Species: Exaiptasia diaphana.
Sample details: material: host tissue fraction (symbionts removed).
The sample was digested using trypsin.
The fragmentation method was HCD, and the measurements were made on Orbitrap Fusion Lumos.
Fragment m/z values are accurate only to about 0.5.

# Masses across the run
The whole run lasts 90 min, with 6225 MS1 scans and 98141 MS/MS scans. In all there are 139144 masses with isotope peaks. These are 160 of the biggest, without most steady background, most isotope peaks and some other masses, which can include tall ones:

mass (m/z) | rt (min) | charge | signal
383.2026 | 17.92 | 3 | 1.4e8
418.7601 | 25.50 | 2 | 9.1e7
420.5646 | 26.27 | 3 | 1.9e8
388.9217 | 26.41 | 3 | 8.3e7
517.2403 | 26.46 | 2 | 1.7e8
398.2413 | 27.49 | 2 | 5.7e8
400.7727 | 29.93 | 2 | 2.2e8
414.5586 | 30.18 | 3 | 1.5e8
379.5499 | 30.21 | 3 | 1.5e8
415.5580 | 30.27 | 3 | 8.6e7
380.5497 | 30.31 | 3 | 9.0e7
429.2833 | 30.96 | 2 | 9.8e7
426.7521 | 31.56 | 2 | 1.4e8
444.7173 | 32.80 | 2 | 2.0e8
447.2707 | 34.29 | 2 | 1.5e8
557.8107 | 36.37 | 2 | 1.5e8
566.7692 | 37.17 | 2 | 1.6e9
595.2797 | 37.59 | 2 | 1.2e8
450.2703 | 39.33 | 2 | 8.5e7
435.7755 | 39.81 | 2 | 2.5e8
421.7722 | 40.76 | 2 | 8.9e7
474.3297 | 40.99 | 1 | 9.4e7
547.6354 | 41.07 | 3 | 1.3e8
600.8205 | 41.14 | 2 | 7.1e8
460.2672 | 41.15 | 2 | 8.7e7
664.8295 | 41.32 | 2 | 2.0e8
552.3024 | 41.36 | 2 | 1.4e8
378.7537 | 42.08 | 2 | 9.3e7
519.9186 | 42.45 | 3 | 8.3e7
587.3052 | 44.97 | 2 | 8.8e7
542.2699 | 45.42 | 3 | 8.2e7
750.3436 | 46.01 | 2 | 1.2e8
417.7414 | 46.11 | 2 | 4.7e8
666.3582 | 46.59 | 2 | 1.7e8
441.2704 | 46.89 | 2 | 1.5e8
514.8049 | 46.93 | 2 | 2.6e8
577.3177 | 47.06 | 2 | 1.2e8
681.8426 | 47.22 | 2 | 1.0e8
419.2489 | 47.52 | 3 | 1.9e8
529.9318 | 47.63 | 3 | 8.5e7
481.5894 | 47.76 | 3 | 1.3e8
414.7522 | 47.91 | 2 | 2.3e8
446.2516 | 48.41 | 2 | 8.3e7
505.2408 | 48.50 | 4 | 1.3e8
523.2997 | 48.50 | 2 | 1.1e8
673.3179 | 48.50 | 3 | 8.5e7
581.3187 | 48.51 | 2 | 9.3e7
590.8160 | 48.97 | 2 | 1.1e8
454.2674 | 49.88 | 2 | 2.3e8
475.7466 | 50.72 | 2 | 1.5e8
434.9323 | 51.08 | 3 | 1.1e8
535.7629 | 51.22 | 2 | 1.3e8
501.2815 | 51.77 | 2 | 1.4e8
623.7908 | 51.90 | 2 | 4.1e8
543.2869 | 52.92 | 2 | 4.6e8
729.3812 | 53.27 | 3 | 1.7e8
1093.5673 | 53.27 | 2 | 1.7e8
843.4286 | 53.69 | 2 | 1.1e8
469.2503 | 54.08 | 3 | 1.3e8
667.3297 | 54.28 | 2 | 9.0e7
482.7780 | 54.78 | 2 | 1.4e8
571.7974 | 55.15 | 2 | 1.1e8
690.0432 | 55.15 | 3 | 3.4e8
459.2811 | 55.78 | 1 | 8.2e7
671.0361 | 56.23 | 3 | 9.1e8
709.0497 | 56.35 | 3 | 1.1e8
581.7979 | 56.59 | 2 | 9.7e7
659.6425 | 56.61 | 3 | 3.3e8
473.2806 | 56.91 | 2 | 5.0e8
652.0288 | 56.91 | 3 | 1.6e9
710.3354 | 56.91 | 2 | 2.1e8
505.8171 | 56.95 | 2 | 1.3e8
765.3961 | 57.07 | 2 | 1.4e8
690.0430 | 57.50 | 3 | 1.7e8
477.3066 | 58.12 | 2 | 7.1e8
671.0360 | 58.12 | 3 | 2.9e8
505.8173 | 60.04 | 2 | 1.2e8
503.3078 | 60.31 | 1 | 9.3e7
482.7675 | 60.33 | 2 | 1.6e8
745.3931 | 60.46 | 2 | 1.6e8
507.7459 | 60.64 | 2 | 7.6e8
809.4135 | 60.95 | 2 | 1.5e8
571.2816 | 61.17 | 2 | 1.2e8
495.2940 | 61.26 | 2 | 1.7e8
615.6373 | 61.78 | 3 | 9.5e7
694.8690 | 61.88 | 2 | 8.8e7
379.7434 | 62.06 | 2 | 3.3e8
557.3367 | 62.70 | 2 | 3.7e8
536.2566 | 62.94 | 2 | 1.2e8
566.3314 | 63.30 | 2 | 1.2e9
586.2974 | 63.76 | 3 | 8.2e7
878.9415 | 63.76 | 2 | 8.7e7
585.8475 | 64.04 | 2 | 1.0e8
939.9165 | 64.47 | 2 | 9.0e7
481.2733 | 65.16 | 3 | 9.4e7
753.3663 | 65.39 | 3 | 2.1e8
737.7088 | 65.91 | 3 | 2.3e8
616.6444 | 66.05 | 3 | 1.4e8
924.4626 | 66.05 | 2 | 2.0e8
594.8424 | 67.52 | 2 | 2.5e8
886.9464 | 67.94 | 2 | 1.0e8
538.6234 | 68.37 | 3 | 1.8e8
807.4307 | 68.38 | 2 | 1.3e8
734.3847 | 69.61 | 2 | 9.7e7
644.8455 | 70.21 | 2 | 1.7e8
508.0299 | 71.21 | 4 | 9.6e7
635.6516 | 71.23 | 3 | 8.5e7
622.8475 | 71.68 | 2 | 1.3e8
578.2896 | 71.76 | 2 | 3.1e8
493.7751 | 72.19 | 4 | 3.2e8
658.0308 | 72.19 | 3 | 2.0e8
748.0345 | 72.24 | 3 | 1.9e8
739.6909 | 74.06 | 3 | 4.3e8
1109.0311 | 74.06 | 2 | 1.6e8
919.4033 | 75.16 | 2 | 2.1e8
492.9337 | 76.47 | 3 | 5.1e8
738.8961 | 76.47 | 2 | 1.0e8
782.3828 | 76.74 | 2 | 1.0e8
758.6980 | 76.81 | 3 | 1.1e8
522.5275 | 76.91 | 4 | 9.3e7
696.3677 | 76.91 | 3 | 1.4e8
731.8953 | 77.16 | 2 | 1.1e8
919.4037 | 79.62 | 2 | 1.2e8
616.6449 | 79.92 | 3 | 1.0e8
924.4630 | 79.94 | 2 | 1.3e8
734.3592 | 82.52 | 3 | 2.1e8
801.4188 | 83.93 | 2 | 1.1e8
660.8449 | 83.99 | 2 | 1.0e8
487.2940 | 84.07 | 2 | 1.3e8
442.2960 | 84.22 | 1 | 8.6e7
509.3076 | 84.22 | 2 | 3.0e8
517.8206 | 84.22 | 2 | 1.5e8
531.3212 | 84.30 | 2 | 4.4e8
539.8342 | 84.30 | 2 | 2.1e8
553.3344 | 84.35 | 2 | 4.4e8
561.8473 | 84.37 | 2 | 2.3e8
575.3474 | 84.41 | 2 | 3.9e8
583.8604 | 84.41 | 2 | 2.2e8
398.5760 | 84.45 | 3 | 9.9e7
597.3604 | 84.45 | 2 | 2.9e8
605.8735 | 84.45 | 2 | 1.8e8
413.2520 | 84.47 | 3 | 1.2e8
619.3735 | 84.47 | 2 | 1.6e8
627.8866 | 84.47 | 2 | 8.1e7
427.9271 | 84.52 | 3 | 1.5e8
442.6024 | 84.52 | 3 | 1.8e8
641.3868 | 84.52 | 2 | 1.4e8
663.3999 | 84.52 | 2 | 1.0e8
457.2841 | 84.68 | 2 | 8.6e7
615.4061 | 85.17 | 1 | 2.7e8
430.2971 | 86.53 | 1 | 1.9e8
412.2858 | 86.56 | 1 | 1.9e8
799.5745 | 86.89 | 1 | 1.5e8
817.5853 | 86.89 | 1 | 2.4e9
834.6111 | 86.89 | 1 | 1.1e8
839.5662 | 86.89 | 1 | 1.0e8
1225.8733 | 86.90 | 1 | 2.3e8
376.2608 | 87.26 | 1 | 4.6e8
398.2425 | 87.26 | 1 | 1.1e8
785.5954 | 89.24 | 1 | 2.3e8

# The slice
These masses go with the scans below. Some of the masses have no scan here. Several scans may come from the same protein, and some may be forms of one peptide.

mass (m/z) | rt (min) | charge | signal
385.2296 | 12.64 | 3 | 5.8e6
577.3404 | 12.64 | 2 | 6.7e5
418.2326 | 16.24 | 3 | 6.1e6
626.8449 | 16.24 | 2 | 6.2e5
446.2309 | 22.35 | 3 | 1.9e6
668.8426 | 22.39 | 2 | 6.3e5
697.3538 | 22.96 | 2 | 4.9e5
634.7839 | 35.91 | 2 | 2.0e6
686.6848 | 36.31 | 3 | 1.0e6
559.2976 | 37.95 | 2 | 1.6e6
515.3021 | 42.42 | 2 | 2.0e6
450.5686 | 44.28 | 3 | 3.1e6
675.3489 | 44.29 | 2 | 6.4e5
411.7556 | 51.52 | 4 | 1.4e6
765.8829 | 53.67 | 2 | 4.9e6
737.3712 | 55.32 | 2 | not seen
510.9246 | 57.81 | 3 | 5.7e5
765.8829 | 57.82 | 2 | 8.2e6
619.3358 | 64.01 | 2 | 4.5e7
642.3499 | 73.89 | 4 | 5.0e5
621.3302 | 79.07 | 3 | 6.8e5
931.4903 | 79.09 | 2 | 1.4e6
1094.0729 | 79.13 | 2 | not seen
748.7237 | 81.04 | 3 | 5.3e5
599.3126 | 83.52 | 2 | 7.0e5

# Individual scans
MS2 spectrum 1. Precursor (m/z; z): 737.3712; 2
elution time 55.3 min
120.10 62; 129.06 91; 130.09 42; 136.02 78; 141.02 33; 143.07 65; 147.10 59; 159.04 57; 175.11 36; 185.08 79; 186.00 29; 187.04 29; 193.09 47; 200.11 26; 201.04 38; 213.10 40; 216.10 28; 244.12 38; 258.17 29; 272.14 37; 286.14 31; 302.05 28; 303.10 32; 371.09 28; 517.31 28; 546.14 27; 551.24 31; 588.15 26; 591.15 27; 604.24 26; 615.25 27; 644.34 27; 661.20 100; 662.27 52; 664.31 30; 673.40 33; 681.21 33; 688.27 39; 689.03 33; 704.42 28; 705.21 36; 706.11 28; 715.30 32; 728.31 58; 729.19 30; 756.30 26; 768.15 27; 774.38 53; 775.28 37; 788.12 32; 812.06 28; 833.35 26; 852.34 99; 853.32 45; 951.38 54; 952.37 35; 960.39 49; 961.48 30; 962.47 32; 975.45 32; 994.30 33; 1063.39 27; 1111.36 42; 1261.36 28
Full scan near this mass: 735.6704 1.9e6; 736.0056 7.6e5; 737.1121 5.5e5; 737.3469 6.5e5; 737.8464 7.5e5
Fragment matches: 129.06 y1-H2O | 147.10 y1 | 159.04 imm. W | 185.08 a2 | 213.10 b2 | 258.17 y2-NH3 | 517.31 y5 | 604.24 y6 | 644.34 y7-NH3 | 661.20 y7 | 662.27 y7 isotope | 688.27 y13²⁺ | 728.31 prec-H2O²⁺ | 756.30 y8-H2O | 774.38 y8 | 852.34 b8-H2O | 853.32 b8-H2O isotope | 960.39 y9 | 961.48 y9 isotope
Leading candidate: VLDGEWLGSGNAQK
Assignment confidence: 99%
Protein: Protein kinase domain-containing protein (A0A913YEG5)

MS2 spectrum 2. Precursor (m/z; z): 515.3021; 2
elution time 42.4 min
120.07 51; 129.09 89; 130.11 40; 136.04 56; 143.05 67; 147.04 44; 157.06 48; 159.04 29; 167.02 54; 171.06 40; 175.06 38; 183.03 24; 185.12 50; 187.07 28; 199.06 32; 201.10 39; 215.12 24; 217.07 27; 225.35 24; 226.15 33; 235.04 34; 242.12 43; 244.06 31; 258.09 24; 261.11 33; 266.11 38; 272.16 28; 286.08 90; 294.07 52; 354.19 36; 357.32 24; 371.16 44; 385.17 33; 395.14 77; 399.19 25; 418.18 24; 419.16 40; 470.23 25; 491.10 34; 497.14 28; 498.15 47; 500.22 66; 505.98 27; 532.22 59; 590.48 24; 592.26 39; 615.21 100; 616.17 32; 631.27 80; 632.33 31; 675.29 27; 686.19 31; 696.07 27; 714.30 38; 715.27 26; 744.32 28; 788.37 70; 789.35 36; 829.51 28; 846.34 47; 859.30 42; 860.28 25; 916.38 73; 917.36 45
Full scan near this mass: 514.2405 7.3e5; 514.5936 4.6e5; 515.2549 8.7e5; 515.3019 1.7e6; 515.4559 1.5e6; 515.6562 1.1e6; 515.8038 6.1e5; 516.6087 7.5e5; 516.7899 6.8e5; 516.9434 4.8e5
Fragment matches: 143.05 a2 | 147.04 y1 | 171.06 b2 | 258.09 a3 | 261.11 y2 | 286.08 b3 | 399.19 b4 | 419.16 y4 | 470.23 a5 | 498.15 b5 | 532.22 y5 | 631.27 y6 | 632.33 y6 isotope | 744.32 y7 | 859.30 y8 | 860.28 y8 isotope | 916.38 y9 | 917.36 y9 isotope
Leading candidate: LGDIVIASNK
Assignment confidence: 99%
Protein: C-1-tetrahydrofolate synthase, cytoplasmic (A0A913XLH5)

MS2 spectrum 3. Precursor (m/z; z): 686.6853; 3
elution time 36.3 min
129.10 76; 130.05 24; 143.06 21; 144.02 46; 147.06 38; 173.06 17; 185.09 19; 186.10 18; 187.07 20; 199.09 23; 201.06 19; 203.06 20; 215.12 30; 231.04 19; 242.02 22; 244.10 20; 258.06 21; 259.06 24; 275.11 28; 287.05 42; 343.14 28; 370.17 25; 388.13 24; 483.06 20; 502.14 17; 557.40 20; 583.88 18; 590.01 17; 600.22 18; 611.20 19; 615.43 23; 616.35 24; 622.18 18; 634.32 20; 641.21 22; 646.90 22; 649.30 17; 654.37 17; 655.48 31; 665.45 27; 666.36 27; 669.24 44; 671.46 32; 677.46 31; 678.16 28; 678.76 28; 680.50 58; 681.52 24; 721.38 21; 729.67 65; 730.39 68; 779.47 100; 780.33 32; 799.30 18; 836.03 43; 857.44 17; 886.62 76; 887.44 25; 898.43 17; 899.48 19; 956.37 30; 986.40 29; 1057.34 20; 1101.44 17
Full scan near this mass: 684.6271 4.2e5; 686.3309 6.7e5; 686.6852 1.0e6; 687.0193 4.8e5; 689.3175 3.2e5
Fragment matches: 129.10 y1-H2O | 144.02 b1 | 147.06 y1 | 173.06 y3²⁺ | 203.06 a2 | 231.04 b2 | 244.10 y2 | 502.14 y10²⁺ | 616.35 y6 | 665.45 b13²⁺ | 666.36 b7-H2O | 729.67 y7 | 857.44 b17²⁺ | 956.37 b19²⁺
Leading candidate: (+42.01)-TSGPTTPERSDSAITGLTPK
Assignment confidence: 99%
Protein: Cytohesin-1 (A0A913YY65)

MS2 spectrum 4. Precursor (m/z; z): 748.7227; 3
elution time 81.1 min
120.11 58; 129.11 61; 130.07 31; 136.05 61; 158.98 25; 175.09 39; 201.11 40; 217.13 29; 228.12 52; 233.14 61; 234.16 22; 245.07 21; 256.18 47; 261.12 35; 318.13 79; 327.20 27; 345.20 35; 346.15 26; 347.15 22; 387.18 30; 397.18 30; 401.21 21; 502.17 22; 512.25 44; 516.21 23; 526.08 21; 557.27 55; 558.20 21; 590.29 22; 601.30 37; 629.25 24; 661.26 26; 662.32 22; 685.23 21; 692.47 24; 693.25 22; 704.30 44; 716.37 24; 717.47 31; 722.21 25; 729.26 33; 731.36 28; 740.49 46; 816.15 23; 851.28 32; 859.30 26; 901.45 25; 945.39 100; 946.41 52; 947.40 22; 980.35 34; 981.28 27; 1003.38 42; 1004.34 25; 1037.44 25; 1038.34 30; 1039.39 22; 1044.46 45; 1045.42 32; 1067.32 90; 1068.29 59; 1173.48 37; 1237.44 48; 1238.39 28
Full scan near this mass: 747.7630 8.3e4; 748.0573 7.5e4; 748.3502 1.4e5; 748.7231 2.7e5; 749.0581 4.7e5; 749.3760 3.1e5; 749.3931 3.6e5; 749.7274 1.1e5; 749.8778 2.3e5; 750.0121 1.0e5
Fragment matches: 129.11 a1 | 136.05 imm. Y | 175.09 y1 | 228.12 a2 | 256.18 b2 | 327.20 b3 | 387.18 y3 | 397.18 b8²⁺ | 502.17 y4 | 512.25 b5 | 729.26 y6 | 945.39 y8 | 946.41 y8 isotope | 1037.44 b10 | 1044.46 y9 or y19²⁺
Leading candidate: (+57.02)-VVAGQPLADEYVSENLDLVR
Assignment confidence: 70%
Protein: C-1-tetrahydrofolate synthase, cytoplasmic (A0A913XLH5), if the peptide is right

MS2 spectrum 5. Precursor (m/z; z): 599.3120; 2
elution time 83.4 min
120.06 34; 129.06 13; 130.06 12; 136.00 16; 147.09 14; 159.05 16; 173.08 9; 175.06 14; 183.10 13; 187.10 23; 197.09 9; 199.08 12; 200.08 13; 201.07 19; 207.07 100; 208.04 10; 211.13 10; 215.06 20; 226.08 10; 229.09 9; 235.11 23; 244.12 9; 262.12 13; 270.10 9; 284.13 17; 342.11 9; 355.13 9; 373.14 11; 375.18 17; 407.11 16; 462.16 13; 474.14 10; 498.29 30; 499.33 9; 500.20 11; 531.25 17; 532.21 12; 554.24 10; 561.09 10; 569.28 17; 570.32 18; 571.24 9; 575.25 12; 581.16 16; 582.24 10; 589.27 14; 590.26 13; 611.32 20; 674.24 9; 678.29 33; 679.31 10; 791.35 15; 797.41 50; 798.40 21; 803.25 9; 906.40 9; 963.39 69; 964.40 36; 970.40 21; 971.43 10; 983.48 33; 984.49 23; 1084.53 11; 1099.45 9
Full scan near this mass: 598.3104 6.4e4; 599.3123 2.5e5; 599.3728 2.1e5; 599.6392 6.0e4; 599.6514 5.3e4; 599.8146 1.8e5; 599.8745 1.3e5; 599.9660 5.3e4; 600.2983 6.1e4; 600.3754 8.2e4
Fragment matches: 120.06 imm. F | 129.06 y1-H2O | 147.09 y1 | 207.07 a2 | 235.11 b2 | 244.12 y2-H2O | 262.12 y2 | 375.18 y3 | 407.11 b4 | 474.14 y4 | 531.25 y5 | 678.29 y6 | 679.31 y6 isotope | 791.35 y7 | 906.40 y8 | 963.39 y9 | 964.40 y9 isotope
Leading candidate: SFGDIFGVIDK
Assignment confidence: 99%
Protein: Uncharacterized protein (A0A913XCB8)

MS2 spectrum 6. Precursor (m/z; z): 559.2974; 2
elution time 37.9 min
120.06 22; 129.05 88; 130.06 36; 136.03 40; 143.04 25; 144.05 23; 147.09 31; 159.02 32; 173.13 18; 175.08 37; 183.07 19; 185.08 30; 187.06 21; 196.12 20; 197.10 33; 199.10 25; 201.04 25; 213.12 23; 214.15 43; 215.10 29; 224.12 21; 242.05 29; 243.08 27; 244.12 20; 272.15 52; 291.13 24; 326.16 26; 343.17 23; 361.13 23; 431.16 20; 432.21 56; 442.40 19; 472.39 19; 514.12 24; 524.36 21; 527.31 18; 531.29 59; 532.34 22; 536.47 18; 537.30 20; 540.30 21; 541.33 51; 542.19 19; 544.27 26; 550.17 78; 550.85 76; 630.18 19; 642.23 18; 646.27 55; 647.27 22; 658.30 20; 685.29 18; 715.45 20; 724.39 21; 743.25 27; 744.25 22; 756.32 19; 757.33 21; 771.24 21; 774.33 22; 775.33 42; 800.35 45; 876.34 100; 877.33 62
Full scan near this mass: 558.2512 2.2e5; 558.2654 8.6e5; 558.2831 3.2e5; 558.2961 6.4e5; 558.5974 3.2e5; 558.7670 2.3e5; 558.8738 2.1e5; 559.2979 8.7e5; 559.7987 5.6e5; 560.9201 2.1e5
Fragment matches: 175.08 y1 | 214.15 a2 | 224.12 b2-H2O | 242.05 b2 | 326.16 b3-NH3 | 343.17 b3 | 361.13 y3 | 432.21 y4 | 531.29 y5 | 532.34 y5 isotope | 550.17 prec-H2O²⁺ | 646.27 y6 | 647.27 y6 isotope | 658.30 a6 | 757.33 b7 | 775.33 y7 | 876.34 y8 | 877.33 y8 isotope
Leading candidate: QLTEDVASVR
Assignment confidence: 99%
Protein: C-1-tetrahydrofolate synthase, cytoplasmic (A0A913XLH5)

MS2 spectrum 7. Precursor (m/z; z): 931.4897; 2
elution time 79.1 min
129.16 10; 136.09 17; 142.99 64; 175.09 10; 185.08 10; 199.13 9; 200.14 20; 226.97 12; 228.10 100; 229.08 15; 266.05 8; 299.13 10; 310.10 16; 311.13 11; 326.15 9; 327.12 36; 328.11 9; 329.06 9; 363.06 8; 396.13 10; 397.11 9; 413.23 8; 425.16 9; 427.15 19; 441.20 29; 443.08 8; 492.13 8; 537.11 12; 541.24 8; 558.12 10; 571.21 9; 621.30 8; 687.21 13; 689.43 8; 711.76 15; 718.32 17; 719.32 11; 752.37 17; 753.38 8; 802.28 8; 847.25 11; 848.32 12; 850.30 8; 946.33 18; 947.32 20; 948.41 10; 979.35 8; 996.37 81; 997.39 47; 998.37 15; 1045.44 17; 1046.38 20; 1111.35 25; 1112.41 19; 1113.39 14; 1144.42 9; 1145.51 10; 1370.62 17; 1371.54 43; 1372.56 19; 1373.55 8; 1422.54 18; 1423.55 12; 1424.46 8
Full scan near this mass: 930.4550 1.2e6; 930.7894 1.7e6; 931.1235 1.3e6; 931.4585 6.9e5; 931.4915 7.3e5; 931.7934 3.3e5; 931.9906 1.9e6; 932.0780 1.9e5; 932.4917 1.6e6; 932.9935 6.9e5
Fragment matches: 136.09 imm. Y | 175.09 y1 | 200.14 a3 | 228.10 b3 | 327.12 y3-H2O | 363.06 a4 | 492.13 b5 | 571.21 y5 or b6-H2O | 718.32 y6 or b7 | 847.25 y7 | 946.33 y8 | 1045.44 y9 | 1144.42 b11 or y10 | 1370.62 y12 or b13-H2O
Leading candidate: AGVYTPEVVVEFPEAVR
Assignment confidence: 98%
Protein: Hcy-binding domain-containing protein (A0A913X6Z3)

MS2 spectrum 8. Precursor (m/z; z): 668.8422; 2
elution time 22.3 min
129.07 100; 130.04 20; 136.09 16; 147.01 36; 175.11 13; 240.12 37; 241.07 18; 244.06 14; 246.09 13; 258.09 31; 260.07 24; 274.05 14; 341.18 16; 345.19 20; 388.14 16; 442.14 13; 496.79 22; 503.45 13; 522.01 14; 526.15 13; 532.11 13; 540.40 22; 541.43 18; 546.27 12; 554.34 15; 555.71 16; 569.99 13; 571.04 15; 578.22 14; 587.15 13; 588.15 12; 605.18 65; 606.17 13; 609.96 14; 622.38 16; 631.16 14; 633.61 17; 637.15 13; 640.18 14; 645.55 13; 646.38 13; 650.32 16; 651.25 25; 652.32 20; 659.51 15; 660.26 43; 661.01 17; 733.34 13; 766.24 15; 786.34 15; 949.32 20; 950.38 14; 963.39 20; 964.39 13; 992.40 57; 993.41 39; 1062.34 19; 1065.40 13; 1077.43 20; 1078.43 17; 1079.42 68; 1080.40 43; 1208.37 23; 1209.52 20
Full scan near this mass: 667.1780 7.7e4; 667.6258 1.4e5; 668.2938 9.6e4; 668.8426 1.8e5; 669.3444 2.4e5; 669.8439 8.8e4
Fragment matches: 129.07 y1-H2O | 136.09 imm. Y | 147.01 y1 | 240.12 b2-H2O | 258.09 b2 | 260.07 y2 | 345.19 b3 | 388.14 y3 | 442.14 b4 | 496.79 y8²⁺ | 540.40 y9²⁺ | 571.04 b5 | 605.18 y10²⁺ | 652.32 y5 | 766.24 y6 | 786.34 b7 | 949.32 b8 | 950.38 b8 isotope | 992.40 y8 | 993.41 y8 isotope | 1077.43 b9 | 1078.43 b9 isotope | 1079.42 y9 | 1080.40 y9 isotope | 1208.37 y10 | 1209.52 y10 isotope
Leading candidate: KESPENTYQIK
Assignment confidence: 99%
Protein: Protein kinase domain-containing protein (A0A913YEG5)

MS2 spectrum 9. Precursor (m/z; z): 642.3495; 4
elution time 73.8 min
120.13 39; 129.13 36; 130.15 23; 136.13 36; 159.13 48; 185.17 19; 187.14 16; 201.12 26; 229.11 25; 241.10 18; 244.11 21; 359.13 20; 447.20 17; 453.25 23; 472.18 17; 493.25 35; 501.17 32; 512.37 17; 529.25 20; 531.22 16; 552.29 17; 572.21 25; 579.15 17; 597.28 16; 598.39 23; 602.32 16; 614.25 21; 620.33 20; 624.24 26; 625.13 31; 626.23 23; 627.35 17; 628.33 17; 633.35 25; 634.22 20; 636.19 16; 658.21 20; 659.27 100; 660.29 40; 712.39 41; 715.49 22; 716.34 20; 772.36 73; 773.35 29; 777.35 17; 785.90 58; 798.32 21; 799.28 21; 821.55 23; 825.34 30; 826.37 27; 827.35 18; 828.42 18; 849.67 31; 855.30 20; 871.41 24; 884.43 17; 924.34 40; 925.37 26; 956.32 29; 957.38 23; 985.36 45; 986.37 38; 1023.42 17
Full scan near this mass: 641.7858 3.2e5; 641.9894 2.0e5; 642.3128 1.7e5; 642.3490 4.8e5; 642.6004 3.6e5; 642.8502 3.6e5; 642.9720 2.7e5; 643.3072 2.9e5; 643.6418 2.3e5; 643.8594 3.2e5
Fragment matches: 159.13 imm. W | 359.13 b3 or y3-NH3 | 447.20 y4 | 472.18 b4 | 493.25 y9²⁺ | 512.37 b10²⁺ | 572.21 a5 | 624.24 y18³⁺ | 658.21 y12²⁺ | 659.27 y6 | 660.29 y6 isotope | 772.36 y7 | 773.35 y7 isotope | 825.34 b8 | 871.41 y8 | 924.34 b9 | 925.37 b9 isotope | 985.36 y9 | 1023.42 b10
Leading candidate: GDWIKPGAVVIDC(+57.02)GINVIPDATKK
Assignment confidence: 99%
Protein: C-1-tetrahydrofolate synthase, cytoplasmic (A0A913XLH5)

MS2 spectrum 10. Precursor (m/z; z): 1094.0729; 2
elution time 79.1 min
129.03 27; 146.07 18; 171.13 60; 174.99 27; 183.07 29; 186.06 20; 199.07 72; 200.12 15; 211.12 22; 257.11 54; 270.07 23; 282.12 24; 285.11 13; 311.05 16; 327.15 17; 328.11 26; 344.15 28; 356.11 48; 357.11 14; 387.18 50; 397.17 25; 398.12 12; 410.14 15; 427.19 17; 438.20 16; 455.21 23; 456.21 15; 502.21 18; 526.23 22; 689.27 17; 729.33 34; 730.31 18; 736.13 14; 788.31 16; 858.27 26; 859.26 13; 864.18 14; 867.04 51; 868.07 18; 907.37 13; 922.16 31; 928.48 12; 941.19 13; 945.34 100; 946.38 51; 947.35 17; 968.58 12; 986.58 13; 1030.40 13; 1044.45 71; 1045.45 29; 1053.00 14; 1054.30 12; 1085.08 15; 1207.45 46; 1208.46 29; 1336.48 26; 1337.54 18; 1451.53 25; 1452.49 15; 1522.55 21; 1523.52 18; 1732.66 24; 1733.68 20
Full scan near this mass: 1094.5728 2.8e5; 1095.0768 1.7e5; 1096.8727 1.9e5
Fragment matches: 171.13 a2 | 174.99 y1 | 199.07 b2 | 270.07 b3 | 327.15 b4 | 387.18 y3 | 427.19 a5 | 438.20 b5-NH3 | 455.21 b5 | 502.21 y4 | 729.33 y6 | 730.31 y6 isotope | 858.27 y7 | 859.26 y7 isotope | 867.04 y15²⁺ | 945.34 y8 | 946.38 y8 isotope | 1044.45 y9 | 1045.45 y9 isotope | 1085.08 prec-H2O²⁺ | 1207.45 y10 | 1208.46 y10 isotope | 1336.48 y11 | 1337.54 y11 isotope | 1451.53 y12 | 1452.49 y12 isotope | 1522.55 y13 | 1523.52 y13 isotope | 1732.66 y15 | 1733.68 y15 isotope
Leading candidate: VVAGQPLADEYVSENLDLVR
Assignment confidence: 99%
Protein: C-1-tetrahydrofolate synthase, cytoplasmic (A0A913XLH5)

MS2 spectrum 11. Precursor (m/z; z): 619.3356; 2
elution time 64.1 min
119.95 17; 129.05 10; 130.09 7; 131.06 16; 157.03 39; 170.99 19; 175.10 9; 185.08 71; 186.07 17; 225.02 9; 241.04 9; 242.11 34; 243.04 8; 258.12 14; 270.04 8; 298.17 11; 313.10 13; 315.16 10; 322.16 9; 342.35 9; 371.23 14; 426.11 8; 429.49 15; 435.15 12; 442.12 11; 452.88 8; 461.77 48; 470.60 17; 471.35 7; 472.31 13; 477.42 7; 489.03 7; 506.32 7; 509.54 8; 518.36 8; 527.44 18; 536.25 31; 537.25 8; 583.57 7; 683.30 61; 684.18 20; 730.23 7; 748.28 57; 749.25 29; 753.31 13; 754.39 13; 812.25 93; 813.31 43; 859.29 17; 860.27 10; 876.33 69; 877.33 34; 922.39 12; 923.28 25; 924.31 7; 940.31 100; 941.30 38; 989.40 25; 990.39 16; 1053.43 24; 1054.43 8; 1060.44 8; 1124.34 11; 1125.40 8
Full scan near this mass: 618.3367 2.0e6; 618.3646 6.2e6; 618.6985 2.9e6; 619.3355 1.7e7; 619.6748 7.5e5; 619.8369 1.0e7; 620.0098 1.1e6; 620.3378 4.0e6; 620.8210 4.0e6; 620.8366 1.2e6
Fragment matches: 119.95 imm. F | 157.03 a2 | 175.10 y1 | 185.08 b2 | 270.04 a3 | 298.17 b3 | 322.16 y2 | 342.35 y5²⁺ | 426.11 b4 | 435.15 y3 | 470.60 y7²⁺ | 527.44 y8²⁺ | 536.25 y4 | 683.30 y5 | 684.18 y5 isotope | 812.25 y6 | 813.31 y6 isotope | 922.39 y7-H2O | 940.31 y7 | 941.30 y7 isotope | 1053.43 y8 | 1054.43 y8 isotope
Leading candidate: LAIQEFTIM(+15.99)R
Assignment confidence: 99%
Protein: Protein kinase domain-containing protein (A0A913YEG5)

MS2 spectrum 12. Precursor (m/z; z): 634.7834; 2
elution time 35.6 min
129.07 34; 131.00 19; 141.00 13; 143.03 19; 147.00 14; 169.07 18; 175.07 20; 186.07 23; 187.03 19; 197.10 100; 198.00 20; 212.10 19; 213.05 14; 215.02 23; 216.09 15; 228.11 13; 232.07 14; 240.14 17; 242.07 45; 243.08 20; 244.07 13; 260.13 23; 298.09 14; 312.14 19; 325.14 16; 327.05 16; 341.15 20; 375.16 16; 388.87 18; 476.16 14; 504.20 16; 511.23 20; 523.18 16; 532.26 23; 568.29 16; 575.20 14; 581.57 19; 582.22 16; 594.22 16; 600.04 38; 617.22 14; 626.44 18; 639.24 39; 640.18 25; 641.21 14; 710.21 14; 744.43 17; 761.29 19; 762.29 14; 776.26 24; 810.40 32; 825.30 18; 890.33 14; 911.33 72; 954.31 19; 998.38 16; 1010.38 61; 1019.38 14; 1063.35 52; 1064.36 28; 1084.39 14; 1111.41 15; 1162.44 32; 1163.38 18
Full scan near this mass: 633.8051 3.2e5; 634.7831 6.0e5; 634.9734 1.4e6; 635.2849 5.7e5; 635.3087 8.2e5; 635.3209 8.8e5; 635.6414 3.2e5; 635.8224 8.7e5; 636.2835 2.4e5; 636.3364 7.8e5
Fragment matches: 169.07 b2-NH3 | 175.07 y1 | 186.07 b2 | 298.09 b3-NH3 | 568.29 y4 | 639.24 y5 | 710.21 y6 | 825.30 y7 | 954.31 y8
Leading candidate: ANEEDAAFVM(+15.99)R
Assignment confidence: 90%
Protein: Protein kinase domain-containing protein (A0A913YEG5)

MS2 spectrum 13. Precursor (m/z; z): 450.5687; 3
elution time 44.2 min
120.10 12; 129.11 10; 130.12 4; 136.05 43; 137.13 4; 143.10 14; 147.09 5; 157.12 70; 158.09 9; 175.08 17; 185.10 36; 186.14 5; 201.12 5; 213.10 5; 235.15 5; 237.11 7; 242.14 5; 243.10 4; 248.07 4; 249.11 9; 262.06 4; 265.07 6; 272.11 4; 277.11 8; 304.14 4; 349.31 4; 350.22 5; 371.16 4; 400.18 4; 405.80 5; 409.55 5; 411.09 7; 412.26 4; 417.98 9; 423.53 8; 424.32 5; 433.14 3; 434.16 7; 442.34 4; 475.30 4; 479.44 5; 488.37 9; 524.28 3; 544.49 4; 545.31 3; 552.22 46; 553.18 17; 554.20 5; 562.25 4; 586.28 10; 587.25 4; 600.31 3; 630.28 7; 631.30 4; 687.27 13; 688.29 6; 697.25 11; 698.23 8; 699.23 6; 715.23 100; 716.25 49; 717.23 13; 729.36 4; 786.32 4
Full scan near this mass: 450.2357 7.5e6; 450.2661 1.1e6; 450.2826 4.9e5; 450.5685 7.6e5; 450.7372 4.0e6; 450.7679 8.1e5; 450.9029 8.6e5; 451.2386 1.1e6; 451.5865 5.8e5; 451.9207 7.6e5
Fragment matches: 120.10 imm. F | 157.12 y1-H2O | 175.08 y1 | 262.06 b2 | 272.11 y2 | 350.22 y6²⁺ | 400.18 y3 | 423.53 y7²⁺ | 488.37 y8²⁺ | 586.28 y5 | 587.25 y5 isotope
Leading candidate: NM(+15.99)LEFLGEKPR
Assignment confidence: 90%
Protein: Protein kinase domain-containing protein (A0A913YEG5)

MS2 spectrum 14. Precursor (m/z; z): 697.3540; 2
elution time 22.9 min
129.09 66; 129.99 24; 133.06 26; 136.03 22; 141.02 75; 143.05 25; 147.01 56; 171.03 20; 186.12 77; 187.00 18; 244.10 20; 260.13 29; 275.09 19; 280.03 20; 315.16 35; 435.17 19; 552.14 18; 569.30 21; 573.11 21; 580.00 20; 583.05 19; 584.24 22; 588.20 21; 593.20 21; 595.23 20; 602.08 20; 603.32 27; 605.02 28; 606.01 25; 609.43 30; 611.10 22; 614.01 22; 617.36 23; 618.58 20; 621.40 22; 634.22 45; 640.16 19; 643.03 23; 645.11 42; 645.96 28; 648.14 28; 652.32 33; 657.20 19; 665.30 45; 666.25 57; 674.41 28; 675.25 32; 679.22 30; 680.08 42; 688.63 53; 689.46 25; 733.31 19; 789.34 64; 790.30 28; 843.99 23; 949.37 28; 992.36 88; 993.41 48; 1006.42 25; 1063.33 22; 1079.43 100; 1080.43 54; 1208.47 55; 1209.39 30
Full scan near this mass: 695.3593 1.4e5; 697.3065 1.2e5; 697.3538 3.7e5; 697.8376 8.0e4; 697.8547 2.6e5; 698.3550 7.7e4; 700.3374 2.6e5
Against scan 8, this peptide measures about 57.02 Da heavier. Recurring here: that scan's y1, y2, y5, y8, y9, y10 and y10²⁺. Shifted by that mass: that scan's b2 to 315.16, b8 to 1006.42.
Fragment matches: 129.09 y1-H2O | 136.03 imm. Y | 147.01 y1 | 186.12 b1 | 260.13 y2 | 315.16 b2 | 605.02 y10²⁺ | 611.10 b5-NH3 | 652.32 y5 | 688.63 prec-H2O²⁺ | 992.36 y8 | 993.41 y8 isotope | 1006.42 b8 | 1079.43 y9 | 1080.43 y9 isotope | 1208.47 y10 | 1209.39 y10 isotope
Leading candidate: (+57.02)-KESPENTYQIK
Assignment confidence: 75%
Also possible: K(+57.02)ESPENTYQIK (15%)
Protein: Protein kinase domain-containing protein (A0A913YEG5)

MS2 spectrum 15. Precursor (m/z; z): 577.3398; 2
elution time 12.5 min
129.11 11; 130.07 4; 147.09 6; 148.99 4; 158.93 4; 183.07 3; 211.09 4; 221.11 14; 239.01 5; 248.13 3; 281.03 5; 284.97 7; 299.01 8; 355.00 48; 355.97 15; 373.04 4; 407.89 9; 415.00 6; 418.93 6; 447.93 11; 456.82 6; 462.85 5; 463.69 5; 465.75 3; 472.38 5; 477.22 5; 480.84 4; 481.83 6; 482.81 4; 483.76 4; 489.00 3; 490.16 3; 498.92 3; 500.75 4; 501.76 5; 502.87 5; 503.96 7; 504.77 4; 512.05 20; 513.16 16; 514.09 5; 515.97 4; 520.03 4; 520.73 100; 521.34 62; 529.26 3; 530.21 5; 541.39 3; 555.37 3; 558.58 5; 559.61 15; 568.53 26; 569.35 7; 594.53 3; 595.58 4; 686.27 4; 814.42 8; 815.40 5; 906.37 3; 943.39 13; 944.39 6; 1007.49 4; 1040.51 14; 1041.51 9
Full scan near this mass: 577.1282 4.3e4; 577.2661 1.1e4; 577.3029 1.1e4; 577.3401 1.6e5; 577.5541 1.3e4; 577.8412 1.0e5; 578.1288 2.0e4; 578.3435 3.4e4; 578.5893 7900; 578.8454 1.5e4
Fragment matches: 129.11 y1-H2O | 147.09 y1 | 183.07 a2 | 211.09 b2 | 248.13 y2 | 407.89 y7²⁺ | 520.73 y9²⁺ | 530.21 y5 | 568.53 prec-H2O²⁺ | 686.27 y6 | 814.42 y7 | 815.40 y7 isotope | 906.37 b8 | 943.39 y8 | 944.39 y8 isotope | 1007.49 b9 | 1040.51 y9 | 1041.51 y9 isotope
Leading candidate: IPEKRPNATK
Assignment confidence: 99%
Protein: Protein kinase domain-containing protein (A0A913YEG5)

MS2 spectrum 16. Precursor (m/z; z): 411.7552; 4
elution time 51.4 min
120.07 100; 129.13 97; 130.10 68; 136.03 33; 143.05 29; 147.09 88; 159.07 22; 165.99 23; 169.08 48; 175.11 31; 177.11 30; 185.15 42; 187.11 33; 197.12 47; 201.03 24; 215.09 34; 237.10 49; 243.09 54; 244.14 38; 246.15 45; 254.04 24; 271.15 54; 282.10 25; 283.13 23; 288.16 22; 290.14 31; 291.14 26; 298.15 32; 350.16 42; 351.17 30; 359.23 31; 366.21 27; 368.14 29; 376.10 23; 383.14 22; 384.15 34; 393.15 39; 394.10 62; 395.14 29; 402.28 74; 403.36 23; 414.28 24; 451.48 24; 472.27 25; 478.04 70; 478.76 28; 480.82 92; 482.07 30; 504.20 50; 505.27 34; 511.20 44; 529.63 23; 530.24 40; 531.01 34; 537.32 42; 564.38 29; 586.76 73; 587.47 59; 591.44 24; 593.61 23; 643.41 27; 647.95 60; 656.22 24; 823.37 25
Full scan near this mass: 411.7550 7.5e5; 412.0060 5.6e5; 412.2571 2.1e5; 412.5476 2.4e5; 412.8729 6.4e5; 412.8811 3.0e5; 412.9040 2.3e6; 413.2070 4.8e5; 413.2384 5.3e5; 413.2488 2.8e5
Fragment matches: 129.13 y1-H2O | 147.09 y1 | 185.15 a2 | 246.15 y2 | 350.16 b3 | 359.23 y3 | 472.27 y4 | 511.20 y13³⁺ | 530.24 b9²⁺ | 586.76 b10²⁺ | 591.44 y10²⁺ | 643.41 b11²⁺ | 647.95 y11²⁺
Leading candidate: IVHLD(+57.02)VRPANILVK
Assignment confidence: 70%
Protein: Protein kinase domain-containing protein (A0A913YEG5), if the peptide is right

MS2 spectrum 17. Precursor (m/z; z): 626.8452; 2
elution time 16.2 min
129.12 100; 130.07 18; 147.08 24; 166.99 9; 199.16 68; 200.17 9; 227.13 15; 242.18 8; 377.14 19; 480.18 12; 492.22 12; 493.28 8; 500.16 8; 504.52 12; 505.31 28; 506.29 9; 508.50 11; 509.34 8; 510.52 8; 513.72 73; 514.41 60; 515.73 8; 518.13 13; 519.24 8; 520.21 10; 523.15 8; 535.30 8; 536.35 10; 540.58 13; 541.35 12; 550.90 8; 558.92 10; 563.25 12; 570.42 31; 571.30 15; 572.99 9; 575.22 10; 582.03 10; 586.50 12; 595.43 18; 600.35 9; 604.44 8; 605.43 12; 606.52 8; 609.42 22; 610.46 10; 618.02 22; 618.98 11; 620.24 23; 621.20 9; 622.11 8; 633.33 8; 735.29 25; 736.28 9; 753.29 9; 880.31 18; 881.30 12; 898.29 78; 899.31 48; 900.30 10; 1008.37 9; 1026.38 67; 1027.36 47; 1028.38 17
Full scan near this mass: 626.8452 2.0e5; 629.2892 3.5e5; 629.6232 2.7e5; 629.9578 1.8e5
Fragment matches: 129.12 y1-H2O | 147.08 y1 | 199.16 a2 | 227.13 b2 | 377.14 y3 | 492.22 y4 | 500.16 b4-H2O | 513.72 y8²⁺ | 518.13 b4 | 570.42 y9²⁺ | 618.02 prec-H2O²⁺ | 620.24 y5 | 621.20 y5 isotope | 633.33 b5 | 735.29 y6 | 736.28 y6 isotope | 880.31 y7-H2O | 898.29 y7 | 899.31 y7 isotope | 1026.38 y8 | 1027.36 y8 isotope
Leading candidate: LIKYDKDTEK
Assignment confidence: 99%
Protein: Protein kinase domain-containing protein (A0A913YEG5)

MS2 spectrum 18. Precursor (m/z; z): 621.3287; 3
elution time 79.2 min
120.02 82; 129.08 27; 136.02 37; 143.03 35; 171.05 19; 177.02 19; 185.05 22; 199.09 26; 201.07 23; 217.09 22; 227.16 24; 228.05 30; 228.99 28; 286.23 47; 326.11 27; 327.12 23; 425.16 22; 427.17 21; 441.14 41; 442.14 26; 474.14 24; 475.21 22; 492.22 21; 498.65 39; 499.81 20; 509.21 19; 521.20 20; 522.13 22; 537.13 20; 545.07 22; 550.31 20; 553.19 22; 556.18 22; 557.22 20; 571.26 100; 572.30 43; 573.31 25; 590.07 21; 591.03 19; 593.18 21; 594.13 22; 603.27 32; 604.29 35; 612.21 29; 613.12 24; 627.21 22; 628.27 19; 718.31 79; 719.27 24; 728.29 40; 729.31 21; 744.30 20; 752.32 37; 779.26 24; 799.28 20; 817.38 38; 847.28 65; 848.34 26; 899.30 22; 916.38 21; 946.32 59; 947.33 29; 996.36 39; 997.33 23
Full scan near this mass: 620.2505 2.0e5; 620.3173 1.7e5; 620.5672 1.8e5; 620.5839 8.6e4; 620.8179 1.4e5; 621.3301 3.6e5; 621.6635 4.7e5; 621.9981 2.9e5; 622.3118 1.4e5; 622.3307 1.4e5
Same neutral mass as scan 7, in a different charge state and at about the same time. Shared peaks include that scan's b3, b5, y7 and y8.
Fragment matches: 120.02 imm. F | 129.08 b2 | 136.02 imm. Y | 228.05 b3 | 286.23 y5²⁺ | 492.22 b5 | 571.26 y5 | 572.30 y5 isotope | 718.31 y6 or b7 | 817.38 b8 | 847.28 y7 | 848.34 y7 isotope | 916.38 b9 | 946.32 y8 | 947.33 y8 isotope
Leading candidate: AGVYTPEVVVEFPEAVR
Assignment confidence: 99%
Protein: Hcy-binding domain-containing protein (A0A913X6Z3)

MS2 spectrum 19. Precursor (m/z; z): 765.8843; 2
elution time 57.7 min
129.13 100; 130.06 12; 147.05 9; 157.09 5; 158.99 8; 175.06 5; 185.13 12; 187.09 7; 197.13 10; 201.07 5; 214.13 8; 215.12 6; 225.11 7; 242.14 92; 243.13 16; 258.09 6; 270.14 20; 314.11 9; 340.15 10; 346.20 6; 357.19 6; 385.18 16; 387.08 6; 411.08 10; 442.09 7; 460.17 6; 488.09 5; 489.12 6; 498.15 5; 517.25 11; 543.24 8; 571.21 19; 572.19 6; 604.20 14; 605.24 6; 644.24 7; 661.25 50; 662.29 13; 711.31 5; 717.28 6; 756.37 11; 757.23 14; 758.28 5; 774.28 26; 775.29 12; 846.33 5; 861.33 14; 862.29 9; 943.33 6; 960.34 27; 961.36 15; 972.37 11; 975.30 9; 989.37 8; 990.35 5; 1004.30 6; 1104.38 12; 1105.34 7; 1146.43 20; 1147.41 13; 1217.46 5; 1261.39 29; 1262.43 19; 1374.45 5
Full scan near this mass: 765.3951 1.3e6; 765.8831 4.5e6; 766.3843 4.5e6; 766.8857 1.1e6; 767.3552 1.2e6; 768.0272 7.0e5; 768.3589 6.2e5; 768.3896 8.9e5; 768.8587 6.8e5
Relative to scan 1, this peptide measures about 57.03 Da heavier. Recurring here: that scan's y1, y5, y6, y7, y8 and y9. Shifted by that mass: that scan's b2 to 270.14.
Fragment matches: 129.13 a1 or y1-H2O | 147.05 y1 | 157.09 b1 | 158.99 imm. W | 242.14 a2 | 258.09 y2-NH3 | 270.14 b2 | 346.20 y3 | 357.19 a3 | 385.18 b3 | 442.09 b4 | 460.17 y4 | 517.25 y5 | 543.24 a5 | 571.21 b5 | 572.19 b5 isotope | 604.20 y6 | 605.24 y6 isotope | 644.24 y7-NH3 | 661.25 y7 | 662.29 y7 isotope | 757.23 b6 | 758.28 b6 isotope | 774.28 y8 | 775.29 y8 isotope | 943.33 y9-NH3 | 960.34 y9 | 961.36 y9 isotope | 1146.43 y11 | 1147.41 y11 isotope | 1261.39 y12 | 1262.43 y12 isotope | 1374.45 y13
Leading candidate: (+57.02)-VLDGEWLGSGNAQK
Assignment confidence: 90%
Protein: Protein kinase domain-containing protein (A0A913YEG5)

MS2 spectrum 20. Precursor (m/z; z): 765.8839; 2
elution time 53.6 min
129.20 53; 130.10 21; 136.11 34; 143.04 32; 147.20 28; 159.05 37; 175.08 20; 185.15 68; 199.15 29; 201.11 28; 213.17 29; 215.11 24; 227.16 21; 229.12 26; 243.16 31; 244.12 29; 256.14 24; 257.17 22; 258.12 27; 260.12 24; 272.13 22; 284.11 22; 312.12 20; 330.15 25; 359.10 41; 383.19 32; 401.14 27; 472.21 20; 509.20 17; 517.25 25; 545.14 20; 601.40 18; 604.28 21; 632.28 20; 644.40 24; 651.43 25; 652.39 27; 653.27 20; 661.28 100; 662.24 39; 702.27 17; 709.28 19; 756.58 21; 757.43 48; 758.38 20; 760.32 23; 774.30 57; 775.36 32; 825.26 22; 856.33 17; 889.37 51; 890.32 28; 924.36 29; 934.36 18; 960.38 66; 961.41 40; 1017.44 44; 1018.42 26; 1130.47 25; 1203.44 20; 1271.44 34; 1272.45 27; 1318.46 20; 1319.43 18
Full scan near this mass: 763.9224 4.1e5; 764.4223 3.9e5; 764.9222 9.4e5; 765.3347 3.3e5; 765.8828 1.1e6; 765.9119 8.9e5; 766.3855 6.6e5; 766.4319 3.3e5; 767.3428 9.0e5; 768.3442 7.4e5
The same precursor as scan 19, but 4 min earlier. A modification may sit on another residue here, which would move the fragments between the two sites. Recurring here: that scan's y1, y5, y6, y7, y8 and y9.
Fragment matches: 129.20 y1-H2O | 147.20 y1 | 159.05 imm. W | 185.15 a2 | 213.17 b2 | 258.12 y2-NH3 | 517.25 y5 | 604.28 y6 | 661.28 y7 | 662.24 y7 isotope | 774.30 y8 | 775.36 y8 isotope | 960.38 y9 | 961.41 y9 isotope | 1203.44 y11 | 1318.46 y12 | 1319.43 y12 isotope
Leading candidate: VLDGE(+57.02)WLGSGNAQK
Assignment confidence: 55%
Also possible: VLD(+57.02)GEWLGSGNAQK (15%)
Protein: Protein kinase domain-containing protein (A0A913YEG5), if the peptide is right

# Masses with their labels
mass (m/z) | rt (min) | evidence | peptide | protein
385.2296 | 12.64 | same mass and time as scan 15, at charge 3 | IPEKRPNATK | Protein kinase domain-containing protein (A0A913YEG5)
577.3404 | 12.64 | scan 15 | IPEKRPNATK | Protein kinase domain-containing protein (A0A913YEG5)
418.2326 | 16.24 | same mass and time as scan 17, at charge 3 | LIKYDKDTEK | Protein kinase domain-containing protein (A0A913YEG5)
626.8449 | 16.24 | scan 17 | LIKYDKDTEK | Protein kinase domain-containing protein (A0A913YEG5)
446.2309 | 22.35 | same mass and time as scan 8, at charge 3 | KESPENTYQIK | Protein kinase domain-containing protein (A0A913YEG5)
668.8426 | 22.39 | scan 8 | KESPENTYQIK | Protein kinase domain-containing protein (A0A913YEG5)
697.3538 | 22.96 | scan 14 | (+57.02)-KESPENTYQIK (site uncertain) | Protein kinase domain-containing protein (A0A913YEG5)
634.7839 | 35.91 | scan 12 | ANEEDAAFVM(+15.99)R | Protein kinase domain-containing protein (A0A913YEG5)
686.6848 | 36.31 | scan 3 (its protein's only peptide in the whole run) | (+42.01)-TSGPTTPERSDSAITGLTPK | Cytohesin-1 (A0A913YY65) (rests on one peptide)
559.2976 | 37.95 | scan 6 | QLTEDVASVR | C-1-tetrahydrofolate synthase, cytoplasmic (A0A913XLH5)
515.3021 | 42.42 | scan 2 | LGDIVIASNK | C-1-tetrahydrofolate synthase, cytoplasmic (A0A913XLH5)
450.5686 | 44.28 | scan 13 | NM(+15.99)LEFLGEKPR | Protein kinase domain-containing protein (A0A913YEG5)
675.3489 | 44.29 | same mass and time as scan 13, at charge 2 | NM(+15.99)LEFLGEKPR | Protein kinase domain-containing protein (A0A913YEG5)
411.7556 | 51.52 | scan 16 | IVHLD(+57.02)VRPANILVK (uncertain) | Protein kinase domain-containing protein (A0A913YEG5), if the peptide is right
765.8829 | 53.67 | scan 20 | VLDGE(+57.02)WLGSGNAQK (uncertain) | Protein kinase domain-containing protein (A0A913YEG5), if the peptide is right
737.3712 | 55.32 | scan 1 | VLDGEWLGSGNAQK | Protein kinase domain-containing protein (A0A913YEG5)
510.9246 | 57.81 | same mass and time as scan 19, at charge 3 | (+57.02)-VLDGEWLGSGNAQK | Protein kinase domain-containing protein (A0A913YEG5)
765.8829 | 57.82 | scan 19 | (+57.02)-VLDGEWLGSGNAQK | Protein kinase domain-containing protein (A0A913YEG5)
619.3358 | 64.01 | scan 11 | LAIQEFTIM(+15.99)R | Protein kinase domain-containing protein (A0A913YEG5)
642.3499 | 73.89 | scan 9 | GDWIKPGAVVIDC(+57.02)GINVIPDATKK | C-1-tetrahydrofolate synthase, cytoplasmic (A0A913XLH5)
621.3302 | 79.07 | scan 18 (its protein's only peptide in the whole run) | AGVYTPEVVVEFPEAVR | Hcy-binding domain-containing protein (A0A913X6Z3) (rests on one peptide)
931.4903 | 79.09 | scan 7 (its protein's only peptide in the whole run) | AGVYTPEVVVEFPEAVR | Hcy-binding domain-containing protein (A0A913X6Z3) (rests on one peptide)
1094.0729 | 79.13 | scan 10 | VVAGQPLADEYVSENLDLVR | C-1-tetrahydrofolate synthase, cytoplasmic (A0A913XLH5)
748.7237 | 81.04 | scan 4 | (+57.02)-VVAGQPLADEYVSENLDLVR (uncertain) | C-1-tetrahydrofolate synthase, cytoplasmic (A0A913XLH5), if the peptide is right
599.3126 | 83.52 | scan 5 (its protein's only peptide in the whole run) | SFGDIFGVIDK | Uncharacterized protein (A0A913XCB8) (rests on one peptide)

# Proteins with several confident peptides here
- Scans 1, 8, 11, 12, 13, 14, 15, 17 and 19: 7 peptides of Protein kinase domain-containing protein (A0A913YEG5). These scans cover residues 18-28, 55-74, 105-126 and 261-284 of its 349 residues. Scans 16 and 20 may belong here too.
- Scans 2, 6, 9 and 10: 4 peptides of C-1-tetrahydrofolate synthase, cytoplasmic (A0A913XLH5). These scans cover residues 21-30, 226-249, 588-597 and 715-734 of its 937 residues. Scan 4 may belong here too.